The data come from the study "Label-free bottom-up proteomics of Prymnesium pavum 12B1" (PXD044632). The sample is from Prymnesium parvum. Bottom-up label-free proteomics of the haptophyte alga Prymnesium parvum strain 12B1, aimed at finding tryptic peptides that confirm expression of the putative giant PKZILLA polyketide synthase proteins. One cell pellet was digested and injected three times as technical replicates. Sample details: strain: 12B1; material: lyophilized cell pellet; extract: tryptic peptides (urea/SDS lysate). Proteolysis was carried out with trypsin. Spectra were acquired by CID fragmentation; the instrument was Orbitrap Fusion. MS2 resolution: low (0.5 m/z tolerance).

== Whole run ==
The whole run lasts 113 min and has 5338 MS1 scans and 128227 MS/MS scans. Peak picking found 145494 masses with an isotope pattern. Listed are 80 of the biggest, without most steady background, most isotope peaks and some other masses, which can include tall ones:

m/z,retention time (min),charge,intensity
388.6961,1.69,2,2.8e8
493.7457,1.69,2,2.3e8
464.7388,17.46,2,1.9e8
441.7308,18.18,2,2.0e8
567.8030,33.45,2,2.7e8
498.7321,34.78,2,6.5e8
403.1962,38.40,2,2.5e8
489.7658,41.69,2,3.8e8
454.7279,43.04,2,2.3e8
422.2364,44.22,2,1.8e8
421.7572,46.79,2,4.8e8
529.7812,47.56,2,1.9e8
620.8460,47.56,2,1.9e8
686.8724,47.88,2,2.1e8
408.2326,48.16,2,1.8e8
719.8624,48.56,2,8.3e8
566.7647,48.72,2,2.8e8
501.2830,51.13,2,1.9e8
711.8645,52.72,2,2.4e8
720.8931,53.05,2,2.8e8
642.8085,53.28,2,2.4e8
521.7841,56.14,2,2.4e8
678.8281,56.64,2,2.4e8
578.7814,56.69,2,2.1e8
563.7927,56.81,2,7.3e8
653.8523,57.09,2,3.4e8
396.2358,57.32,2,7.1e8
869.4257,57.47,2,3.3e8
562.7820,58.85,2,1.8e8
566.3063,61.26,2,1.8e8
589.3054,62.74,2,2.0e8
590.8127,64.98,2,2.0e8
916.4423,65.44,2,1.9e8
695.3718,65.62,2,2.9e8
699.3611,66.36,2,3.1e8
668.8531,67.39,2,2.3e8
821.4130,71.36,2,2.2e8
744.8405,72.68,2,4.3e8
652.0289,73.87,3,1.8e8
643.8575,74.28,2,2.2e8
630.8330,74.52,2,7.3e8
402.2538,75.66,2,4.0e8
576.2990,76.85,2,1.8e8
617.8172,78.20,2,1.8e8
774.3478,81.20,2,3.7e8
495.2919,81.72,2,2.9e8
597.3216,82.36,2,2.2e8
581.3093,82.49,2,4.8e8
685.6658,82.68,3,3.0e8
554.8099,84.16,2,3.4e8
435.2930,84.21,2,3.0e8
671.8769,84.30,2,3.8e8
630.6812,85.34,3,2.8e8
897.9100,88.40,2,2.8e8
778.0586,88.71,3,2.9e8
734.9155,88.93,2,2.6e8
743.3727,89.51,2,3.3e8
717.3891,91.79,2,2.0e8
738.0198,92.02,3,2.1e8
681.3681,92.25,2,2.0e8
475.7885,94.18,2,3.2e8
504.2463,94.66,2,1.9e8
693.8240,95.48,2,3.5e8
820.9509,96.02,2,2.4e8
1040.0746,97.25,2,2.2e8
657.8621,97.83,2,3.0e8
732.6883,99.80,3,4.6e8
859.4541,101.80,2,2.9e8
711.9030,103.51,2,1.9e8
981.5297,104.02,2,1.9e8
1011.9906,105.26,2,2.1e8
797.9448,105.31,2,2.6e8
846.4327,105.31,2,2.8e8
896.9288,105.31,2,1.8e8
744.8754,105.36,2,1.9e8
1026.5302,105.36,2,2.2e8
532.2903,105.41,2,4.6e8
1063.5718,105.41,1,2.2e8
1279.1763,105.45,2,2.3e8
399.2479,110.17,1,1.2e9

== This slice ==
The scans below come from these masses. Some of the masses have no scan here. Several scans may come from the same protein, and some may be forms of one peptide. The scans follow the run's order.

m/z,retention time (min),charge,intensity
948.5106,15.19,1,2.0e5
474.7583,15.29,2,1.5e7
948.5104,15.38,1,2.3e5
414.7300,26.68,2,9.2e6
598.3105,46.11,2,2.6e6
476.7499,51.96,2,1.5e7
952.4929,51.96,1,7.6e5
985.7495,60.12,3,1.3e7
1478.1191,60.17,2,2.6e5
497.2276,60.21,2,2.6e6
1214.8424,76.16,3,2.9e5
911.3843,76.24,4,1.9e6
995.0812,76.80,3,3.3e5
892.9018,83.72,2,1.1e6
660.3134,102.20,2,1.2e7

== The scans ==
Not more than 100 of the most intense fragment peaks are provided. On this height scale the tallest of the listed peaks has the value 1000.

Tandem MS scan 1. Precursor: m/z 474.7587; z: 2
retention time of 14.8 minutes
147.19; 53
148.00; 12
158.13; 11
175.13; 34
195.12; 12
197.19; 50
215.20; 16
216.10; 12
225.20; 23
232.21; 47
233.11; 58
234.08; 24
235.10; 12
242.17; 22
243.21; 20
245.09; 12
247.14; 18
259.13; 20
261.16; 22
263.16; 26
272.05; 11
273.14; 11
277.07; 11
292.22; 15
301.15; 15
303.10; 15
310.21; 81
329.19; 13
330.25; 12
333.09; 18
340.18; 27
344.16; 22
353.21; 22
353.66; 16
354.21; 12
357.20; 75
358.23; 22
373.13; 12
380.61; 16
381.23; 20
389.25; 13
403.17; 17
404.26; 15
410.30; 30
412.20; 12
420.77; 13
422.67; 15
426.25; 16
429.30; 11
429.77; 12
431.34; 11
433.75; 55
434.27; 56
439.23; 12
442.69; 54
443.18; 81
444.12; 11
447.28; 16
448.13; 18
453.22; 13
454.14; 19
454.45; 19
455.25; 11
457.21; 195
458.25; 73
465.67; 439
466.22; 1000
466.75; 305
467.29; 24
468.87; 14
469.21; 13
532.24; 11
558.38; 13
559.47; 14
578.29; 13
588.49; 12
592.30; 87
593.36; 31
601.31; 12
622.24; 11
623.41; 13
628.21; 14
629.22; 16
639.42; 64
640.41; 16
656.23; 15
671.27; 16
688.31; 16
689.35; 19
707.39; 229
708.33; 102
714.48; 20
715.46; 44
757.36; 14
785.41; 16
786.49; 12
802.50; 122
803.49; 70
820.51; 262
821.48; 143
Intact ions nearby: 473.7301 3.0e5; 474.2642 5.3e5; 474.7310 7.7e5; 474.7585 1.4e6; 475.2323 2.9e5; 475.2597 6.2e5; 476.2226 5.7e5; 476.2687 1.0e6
Fragment assignments: {"y1": 147.19, "b2-NH3": 225.20, "b2": 242.17, "y2": 310.21, "b3-NH3": 340.18, "b3": 357.20, "b3 isotope": 358.23, "y3": 381.23, "p-H2O^2+": 466.22, "y5": 592.30, "y5 isotope": 593.36, "b6": 639.42, "b6 isotope": 640.41, "y6": 707.39, "y6 isotope": 708.33, "b7": 802.50, "y7": 820.51, "y7 isotope": 821.48}
Assignment: KIDNPAYK
Chance of being right: 99%

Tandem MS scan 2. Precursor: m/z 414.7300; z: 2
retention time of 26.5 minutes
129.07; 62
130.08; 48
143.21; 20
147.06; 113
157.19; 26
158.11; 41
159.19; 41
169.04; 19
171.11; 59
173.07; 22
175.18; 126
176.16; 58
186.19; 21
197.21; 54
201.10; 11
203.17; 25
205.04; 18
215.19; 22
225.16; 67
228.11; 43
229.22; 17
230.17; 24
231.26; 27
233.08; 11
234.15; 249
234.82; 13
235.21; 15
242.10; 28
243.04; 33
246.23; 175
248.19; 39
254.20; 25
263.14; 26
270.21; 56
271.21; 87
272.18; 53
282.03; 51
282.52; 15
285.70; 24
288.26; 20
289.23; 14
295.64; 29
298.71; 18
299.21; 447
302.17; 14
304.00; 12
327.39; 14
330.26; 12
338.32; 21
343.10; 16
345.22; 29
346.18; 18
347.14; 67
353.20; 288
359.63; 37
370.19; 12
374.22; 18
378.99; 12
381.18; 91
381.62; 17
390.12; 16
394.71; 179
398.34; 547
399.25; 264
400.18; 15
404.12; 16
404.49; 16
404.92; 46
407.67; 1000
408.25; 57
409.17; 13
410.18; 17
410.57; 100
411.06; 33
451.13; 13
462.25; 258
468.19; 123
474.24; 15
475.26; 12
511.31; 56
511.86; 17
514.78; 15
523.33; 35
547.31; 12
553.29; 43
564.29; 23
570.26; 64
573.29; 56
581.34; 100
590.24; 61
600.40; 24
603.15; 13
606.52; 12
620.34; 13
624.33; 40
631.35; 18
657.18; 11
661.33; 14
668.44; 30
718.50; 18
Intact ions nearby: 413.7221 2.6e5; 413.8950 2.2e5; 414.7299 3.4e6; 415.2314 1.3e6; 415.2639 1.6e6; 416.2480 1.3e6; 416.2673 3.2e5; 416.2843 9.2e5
Fragment assignments: no assignments
Assignment: unassigned

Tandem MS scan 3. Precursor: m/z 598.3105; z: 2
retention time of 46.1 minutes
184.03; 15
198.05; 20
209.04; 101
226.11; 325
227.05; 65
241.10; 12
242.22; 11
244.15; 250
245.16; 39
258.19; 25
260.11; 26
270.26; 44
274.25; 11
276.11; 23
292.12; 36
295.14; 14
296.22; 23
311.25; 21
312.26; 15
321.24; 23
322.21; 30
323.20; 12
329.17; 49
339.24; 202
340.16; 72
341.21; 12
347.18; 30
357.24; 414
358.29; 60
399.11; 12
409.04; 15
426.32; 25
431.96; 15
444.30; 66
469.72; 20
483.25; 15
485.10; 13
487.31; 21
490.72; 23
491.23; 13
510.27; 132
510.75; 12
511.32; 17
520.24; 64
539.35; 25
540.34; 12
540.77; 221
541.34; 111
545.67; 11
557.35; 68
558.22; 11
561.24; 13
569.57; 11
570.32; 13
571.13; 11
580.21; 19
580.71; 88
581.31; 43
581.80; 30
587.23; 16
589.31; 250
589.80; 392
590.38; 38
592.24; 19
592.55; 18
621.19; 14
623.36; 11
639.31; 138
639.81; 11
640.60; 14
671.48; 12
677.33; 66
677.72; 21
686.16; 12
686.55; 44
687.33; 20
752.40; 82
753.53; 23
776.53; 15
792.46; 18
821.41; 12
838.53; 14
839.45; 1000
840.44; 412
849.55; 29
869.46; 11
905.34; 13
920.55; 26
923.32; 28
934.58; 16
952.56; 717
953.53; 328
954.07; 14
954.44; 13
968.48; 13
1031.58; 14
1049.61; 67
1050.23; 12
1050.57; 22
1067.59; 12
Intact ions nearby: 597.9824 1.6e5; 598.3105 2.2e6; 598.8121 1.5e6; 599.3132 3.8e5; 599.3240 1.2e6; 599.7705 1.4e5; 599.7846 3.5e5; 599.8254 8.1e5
Fragment assignments: {"b2-H2O": 226.11, "b2": 244.15, "y2-H2O": 258.19, "y2": 276.11, "b3-H2O": 339.24, "y3": 347.18, "b3": 357.24, "b3 isotope": 358.29, "b4-H2O": 426.32, "b4": 444.30, "y4": 510.27, "b5-H2O": 539.35, "y9^2+": 540.77, "b5": 557.35, "b5 isotope": 558.22, "p-H2O^2+": 589.80, "y5": 639.31, "y6": 752.40, "y6 isotope": 753.53, "y7": 839.45, "y7 isotope": 840.44, "b7": 849.55, "b8": 920.55, "y8": 952.56, "y8 isotope": 953.53, "b9": 1049.61}
Assignment: DKISLEYAEK
Chance of being right: 99%

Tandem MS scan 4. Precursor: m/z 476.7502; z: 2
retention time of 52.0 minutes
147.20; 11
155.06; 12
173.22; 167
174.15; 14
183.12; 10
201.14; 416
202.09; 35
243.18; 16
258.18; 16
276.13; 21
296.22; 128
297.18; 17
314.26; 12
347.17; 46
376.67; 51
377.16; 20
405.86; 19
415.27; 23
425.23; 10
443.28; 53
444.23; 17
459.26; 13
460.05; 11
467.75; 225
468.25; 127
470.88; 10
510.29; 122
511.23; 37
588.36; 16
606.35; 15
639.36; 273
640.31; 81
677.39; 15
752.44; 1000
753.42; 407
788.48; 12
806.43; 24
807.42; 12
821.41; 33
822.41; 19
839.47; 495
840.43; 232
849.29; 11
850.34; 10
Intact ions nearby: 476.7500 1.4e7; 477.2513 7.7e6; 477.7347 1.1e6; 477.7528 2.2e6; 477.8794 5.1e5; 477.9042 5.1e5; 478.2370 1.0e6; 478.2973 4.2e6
Relative to scan 3, this peptide measures about 243.12 Da lighter. Shared peaks include that scan's y2, y3, y4, y5, y6 and y7. Shifted by that mass: scan 3's b4 to 201.14 (b2 here), b7 to 606.35 (b5 here), b8 to 677.39 (b6 here), b9 to 806.43 (b7 here).
Fragment assignments: {"a2": 173.22, "b2": 201.14, "y2": 276.13, "b3-H2O": 296.22, "y3": 347.17, "y6^2+": 376.67, "a4": 415.27, "b4": 443.28, "b4 isotope": 444.23, "p-H2O^2+": 467.75, "y4": 510.29, "y4 isotope": 511.23, "b5": 606.35, "y5": 639.36, "y5 isotope": 640.31, "b6": 677.39, "y6": 752.44, "y6 isotope": 753.42, "b7": 806.43, "b7 isotope": 807.42, "y7-H2O": 821.41, "y7": 839.47, "y7 isotope": 840.43}
Assignment: ISLEYAEK
Chance of being right: 99%

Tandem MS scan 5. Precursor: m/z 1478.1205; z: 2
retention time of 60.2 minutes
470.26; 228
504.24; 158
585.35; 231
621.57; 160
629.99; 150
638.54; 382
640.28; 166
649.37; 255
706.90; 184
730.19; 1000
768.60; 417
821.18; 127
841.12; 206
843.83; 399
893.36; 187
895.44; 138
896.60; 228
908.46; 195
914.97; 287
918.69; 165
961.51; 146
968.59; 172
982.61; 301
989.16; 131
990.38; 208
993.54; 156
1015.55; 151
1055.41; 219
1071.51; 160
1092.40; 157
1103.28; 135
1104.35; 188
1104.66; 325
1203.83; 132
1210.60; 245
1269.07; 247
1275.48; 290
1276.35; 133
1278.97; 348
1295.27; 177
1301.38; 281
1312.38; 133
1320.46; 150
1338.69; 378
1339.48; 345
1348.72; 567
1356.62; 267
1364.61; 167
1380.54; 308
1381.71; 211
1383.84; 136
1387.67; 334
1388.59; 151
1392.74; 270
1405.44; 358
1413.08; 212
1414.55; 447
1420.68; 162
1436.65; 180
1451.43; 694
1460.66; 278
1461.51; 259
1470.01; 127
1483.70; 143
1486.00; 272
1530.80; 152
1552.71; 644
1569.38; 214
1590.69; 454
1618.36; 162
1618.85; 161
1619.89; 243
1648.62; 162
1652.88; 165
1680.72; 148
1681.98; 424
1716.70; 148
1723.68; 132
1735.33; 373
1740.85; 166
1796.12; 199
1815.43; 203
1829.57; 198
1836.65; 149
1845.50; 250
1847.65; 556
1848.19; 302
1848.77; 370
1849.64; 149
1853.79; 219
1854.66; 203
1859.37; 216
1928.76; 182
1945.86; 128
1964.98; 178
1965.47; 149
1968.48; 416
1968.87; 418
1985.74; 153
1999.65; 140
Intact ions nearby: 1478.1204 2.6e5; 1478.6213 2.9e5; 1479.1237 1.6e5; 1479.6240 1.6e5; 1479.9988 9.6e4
Fragment assignments: {"y4": 504.24, "y6": 730.19, "b7": 768.60, "a9": 908.46, "b10": 993.54, "y9": 1103.28, "y11": 1275.48, "y11 isotope": 1276.35, "b13-NH3": 1320.46, "y25^2+": 1364.61, "b14": 1436.65, "y14": 1618.85, "b16": 1680.72, "y15-NH3": 1716.70, "y16": 1847.65}
Assignment: LNKPADEPAGDNDVDEGDDEEPEKDEL
Chance of being right: 90%

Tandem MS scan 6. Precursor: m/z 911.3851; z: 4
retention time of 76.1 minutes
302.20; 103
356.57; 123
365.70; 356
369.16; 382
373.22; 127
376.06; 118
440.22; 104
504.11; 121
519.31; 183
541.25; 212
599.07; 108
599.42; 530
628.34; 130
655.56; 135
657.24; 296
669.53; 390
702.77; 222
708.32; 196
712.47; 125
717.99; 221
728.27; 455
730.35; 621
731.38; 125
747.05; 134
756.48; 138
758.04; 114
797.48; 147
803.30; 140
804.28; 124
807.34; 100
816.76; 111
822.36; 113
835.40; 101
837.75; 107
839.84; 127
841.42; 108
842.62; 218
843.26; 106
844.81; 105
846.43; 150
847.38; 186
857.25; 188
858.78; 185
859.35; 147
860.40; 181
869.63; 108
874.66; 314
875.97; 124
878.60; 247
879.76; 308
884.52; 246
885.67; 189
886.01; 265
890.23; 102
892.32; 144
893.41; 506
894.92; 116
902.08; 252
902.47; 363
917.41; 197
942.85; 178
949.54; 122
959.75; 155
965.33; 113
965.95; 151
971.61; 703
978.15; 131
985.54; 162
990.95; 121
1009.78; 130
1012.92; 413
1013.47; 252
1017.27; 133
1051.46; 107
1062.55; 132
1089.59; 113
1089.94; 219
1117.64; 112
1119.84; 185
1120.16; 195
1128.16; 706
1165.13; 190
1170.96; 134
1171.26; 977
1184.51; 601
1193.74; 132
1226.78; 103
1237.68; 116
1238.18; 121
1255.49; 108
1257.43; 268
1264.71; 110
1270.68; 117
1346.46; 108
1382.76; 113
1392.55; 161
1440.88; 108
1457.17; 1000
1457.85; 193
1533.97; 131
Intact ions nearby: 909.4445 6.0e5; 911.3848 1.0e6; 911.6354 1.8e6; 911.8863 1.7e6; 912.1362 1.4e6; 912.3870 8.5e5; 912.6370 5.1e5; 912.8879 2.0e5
Fragment assignments: {"y6^2+": 365.70, "y3": 376.06, "y4": 504.11, "b16^3+": 599.42, "b12^2+": 728.27, "y6": 730.35, "y6 isotope": 731.38, "y7": 859.35, "b18^2+": 1012.92, "b19^2+": 1062.55, "b20^2+": 1120.16, "b30^3+": 1128.16, "b31^3+": 1171.26, "b21^2+": 1184.51, "b23^2+": 1270.68, "b25^2+": 1392.55, "b26^2+": 1457.17}
Assignment: EEWDKLNKPADEPAGDNDVDEGDDEEPEKDEL
Chance of being right: 90%

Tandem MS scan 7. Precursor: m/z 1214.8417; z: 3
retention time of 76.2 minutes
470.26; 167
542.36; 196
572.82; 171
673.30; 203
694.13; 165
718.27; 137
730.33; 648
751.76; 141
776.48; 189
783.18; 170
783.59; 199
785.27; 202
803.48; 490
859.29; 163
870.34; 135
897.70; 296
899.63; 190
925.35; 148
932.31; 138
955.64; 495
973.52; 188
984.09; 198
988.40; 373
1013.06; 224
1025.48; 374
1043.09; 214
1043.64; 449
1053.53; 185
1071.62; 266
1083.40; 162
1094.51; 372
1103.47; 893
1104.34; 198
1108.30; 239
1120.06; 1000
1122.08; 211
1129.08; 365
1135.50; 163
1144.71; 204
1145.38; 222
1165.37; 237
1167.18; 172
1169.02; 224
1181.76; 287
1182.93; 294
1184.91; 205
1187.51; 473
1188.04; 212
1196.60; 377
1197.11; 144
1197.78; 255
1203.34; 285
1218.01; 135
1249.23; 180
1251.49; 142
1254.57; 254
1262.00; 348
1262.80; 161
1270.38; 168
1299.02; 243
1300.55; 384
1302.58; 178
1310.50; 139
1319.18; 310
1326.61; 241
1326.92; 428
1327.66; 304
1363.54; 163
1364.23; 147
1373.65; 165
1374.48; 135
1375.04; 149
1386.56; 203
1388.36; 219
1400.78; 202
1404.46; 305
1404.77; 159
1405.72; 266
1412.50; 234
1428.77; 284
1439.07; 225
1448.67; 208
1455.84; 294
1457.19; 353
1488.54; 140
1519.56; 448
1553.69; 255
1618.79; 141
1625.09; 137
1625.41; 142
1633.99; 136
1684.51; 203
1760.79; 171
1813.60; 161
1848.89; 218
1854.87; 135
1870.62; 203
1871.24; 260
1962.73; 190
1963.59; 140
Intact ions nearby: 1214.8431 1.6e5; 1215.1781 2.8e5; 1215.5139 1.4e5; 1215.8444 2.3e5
Same neutral mass as scan 6, in a different charge state and at about the same time. Recurring here: scan 6's b18^2+, b20^2+, b21^2+, b23^2+, b26^2+, y6 and y7.
Fragment assignments: {"y6": 730.33, "y7": 859.29, "b17^2+": 955.64, "y8": 988.40, "b18^2+": 1013.06, "b8-H2O": 1025.48, "b8": 1043.64, "b19-H2O^2+": 1053.53, "y20^2+": 1094.51, "y9": 1103.47, "y9 isotope": 1104.34, "b20^2+": 1120.06, "y30^3+": 1129.08, "b21^2+": 1184.91, "b23^2+": 1270.38, "y24^2+": 1300.55, "b24-H2O^2+": 1319.18, "b11": 1326.61, "y12-H2O": 1386.56, "y12": 1404.46, "b12": 1455.84, "b26^2+": 1457.19, "y13": 1519.56, "y14": 1618.79, "b29-H2O^2+": 1625.41, "y17": 1962.73, "y17 isotope": 1963.59}
Assignment: EEWDKLNKPADEPAGDNDVDEGDDEEPEKDEL
Chance of being right: 99%

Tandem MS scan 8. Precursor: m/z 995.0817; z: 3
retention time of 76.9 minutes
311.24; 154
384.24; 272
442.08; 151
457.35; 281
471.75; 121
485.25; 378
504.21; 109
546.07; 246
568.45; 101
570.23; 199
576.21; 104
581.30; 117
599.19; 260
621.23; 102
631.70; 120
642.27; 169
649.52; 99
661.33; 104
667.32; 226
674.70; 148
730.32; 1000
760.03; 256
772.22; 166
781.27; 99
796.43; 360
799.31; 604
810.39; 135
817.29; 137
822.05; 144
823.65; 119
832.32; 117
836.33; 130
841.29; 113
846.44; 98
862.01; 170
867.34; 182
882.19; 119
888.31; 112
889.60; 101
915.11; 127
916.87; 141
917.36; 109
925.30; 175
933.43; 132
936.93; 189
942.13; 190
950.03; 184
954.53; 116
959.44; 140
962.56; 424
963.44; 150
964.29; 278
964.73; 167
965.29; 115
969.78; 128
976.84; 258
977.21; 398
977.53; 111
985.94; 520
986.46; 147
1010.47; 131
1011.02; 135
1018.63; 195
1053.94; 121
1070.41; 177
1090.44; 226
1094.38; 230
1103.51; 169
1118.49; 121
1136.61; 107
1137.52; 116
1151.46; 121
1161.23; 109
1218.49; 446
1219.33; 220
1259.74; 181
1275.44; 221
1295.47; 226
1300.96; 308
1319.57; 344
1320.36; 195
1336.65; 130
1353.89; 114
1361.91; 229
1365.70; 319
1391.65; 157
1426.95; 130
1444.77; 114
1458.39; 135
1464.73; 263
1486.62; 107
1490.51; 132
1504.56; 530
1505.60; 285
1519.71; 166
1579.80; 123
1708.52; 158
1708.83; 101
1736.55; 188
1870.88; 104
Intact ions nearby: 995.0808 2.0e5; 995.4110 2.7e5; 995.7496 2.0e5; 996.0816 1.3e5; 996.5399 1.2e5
Compared with scan 5, the neutral mass is about 28.00 Da heavier. The peaks in common include that scan's y4, y6, y9 and y11. Moved by the same mass: scan 5's b7 to 796.43, b14 to 1464.73, b16 to 1708.83.
Fragment assignments: {"b3": 384.24, "y4": 504.21, "b6": 667.32, "y6": 730.32, "b7": 796.43, "y15^2+": 867.34, "y18^2+": 1010.47, "b20-H2O^2+": 1053.94, "y20^2+": 1094.38, "y9": 1103.51, "b11-H2O or b21-H2O^2+": 1118.49, "b11": 1136.61, "y10": 1218.49, "y10 isotope": 1219.33, "y11": 1275.44, "y24^2+": 1300.96, "b13": 1365.70, "b14": 1464.73, "y13": 1519.71, "b15": 1579.80, "b16": 1708.83}
Assignment: (+27.99)-LNKPADEPAGDNDVDEGDDEEPEKDEL
Chance of being right: 80%
Alternatives: something else, 20%

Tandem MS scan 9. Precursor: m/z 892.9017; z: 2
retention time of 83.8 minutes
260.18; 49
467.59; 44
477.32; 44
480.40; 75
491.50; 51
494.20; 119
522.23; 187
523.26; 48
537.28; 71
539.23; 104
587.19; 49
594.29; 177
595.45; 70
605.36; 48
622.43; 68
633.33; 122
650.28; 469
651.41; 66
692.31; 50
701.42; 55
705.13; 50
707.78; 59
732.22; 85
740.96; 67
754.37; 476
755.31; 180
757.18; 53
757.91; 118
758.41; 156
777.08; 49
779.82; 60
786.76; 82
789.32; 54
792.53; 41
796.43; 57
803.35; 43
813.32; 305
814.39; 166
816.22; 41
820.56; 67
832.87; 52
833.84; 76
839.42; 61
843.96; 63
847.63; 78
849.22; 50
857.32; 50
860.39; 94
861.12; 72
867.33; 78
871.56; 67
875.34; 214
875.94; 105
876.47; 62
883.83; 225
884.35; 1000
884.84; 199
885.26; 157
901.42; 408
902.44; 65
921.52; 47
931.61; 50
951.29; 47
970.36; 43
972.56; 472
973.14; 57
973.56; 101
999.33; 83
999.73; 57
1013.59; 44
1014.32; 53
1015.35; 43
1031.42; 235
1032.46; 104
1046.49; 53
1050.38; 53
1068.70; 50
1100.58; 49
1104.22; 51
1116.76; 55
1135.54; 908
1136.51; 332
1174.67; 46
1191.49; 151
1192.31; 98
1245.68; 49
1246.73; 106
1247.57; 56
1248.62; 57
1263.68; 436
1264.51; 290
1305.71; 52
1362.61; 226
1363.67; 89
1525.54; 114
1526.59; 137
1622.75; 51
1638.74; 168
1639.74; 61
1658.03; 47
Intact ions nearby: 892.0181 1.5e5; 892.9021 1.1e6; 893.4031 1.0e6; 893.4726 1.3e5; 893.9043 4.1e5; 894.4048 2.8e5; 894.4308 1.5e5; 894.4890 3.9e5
Fragment assignments: {"y2": 260.18, "y4": 480.40, "a4": 494.20, "b4": 522.23, "b4 isotope": 523.26, "y5": 537.28, "y6": 594.29, "y6 isotope": 595.45, "b5-NH3": 633.33, "b5": 650.28, "b5 isotope": 651.41, "y7": 754.37, "y7 isotope": 755.31, "y13^2+": 757.91, "b6-NH3": 796.43, "b6": 813.32, "b6 isotope": 814.39, "b7-NH3": 867.33, "p-H2O^2+": 883.83, "y8": 901.42, "y8 isotope": 902.44, "y9": 972.56, "b8-H2O": 1013.59, "b8": 1031.42, "b8 isotope": 1032.46, "y10": 1135.54, "y10 isotope": 1136.51, "b9": 1191.49, "b9 isotope": 1192.31, "b10": 1248.62, "y11": 1263.68, "y11 isotope": 1264.51, "b12": 1362.61, "b12 isotope": 1363.67, "b13": 1525.54, "b14": 1638.74, "b14 isotope": 1639.74}
Assignment: (+27.99)-IENHQYAFC(+57.02)GGGYIK
Chance of being right: 85%
Alternatives: something else, 15%

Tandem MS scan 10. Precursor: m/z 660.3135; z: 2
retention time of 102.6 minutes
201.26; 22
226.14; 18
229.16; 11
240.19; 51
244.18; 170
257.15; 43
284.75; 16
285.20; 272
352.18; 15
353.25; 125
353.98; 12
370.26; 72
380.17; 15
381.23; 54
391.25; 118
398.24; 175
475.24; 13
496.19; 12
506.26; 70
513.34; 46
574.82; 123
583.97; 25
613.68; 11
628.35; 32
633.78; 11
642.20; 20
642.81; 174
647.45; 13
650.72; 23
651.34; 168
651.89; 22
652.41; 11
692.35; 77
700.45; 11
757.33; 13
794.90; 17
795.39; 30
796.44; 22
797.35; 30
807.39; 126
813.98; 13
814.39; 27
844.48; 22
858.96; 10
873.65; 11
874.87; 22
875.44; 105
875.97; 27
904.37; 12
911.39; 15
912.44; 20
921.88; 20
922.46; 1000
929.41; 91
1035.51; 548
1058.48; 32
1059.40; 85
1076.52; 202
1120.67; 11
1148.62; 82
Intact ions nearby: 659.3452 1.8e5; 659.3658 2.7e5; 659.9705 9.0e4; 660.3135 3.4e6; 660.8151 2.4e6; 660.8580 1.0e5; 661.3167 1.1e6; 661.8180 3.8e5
Fragment assignments: {"y2": 244.18, "a3": 257.15, "b3": 285.20, "a4": 370.26, "b4-NH3": 381.23, "y3": 391.25, "b4": 398.24, "y4": 506.26, "b5": 513.34, "y9^2+": 574.82, "b6": 628.35, "p-H2O^2+": 651.34, "y5": 692.35, "b7-NH3": 797.35, "y6": 807.39, "b7": 814.39, "y7": 922.46, "b8": 929.41, "y8": 1035.51, "b9-H2O": 1058.48, "b9-NH3": 1059.40, "b9": 1076.52, "y9": 1148.62}
Assignment: GNLIDDWDFPK
Chance of being right: 99%

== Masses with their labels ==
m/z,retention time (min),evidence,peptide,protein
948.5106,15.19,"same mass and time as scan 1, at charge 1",KIDNPAYK,Calreticulin (A0AB34IS83)
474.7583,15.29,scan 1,KIDNPAYK,Calreticulin (A0AB34IS83)
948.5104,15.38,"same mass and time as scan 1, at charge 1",KIDNPAYK,Calreticulin (A0AB34IS83)
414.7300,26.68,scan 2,not assigned,-
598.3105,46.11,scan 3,DKISLEYAEK,Calreticulin (A0AB34IS83)
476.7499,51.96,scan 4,ISLEYAEK,Calreticulin (A0AB34IS83)
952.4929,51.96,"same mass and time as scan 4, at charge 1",ISLEYAEK,Calreticulin (A0AB34IS83)
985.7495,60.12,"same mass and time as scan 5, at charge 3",LNKPADEPAGDNDVDEGDDEEPEKDEL,Calreticulin (A0AB34IS83)
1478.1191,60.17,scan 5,LNKPADEPAGDNDVDEGDDEEPEKDEL,Calreticulin (A0AB34IS83)
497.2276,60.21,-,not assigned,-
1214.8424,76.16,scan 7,EEWDKLNKPADEPAGDNDVDEGDDEEPEKDEL,Calreticulin (A0AB34IS83)
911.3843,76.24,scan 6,EEWDKLNKPADEPAGDNDVDEGDDEEPEKDEL,Calreticulin (A0AB34IS83)
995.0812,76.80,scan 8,(+27.99)-LNKPADEPAGDNDVDEGDDEEPEKDEL (uncertain),"Calreticulin (A0AB34IS83), if the peptide is right"
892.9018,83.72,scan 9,(+27.99)-IENHQYAFC(+57.02)GGGYIK,Calreticulin (A0AB34IS83)
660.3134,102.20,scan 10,GNLIDDWDFPK,Calreticulin (A0AB34IS83)

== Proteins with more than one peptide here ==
- Scans 1, 3, 4, 5, 6, 7, 9 and 10: 7 peptides of Calreticulin (AB1Y20_008697, A0AB34IS83). These scans cover residues 96-110, 158-167, 196-206, 281-288 and 360-391 of its 391 residues. Scan 8 may belong here too.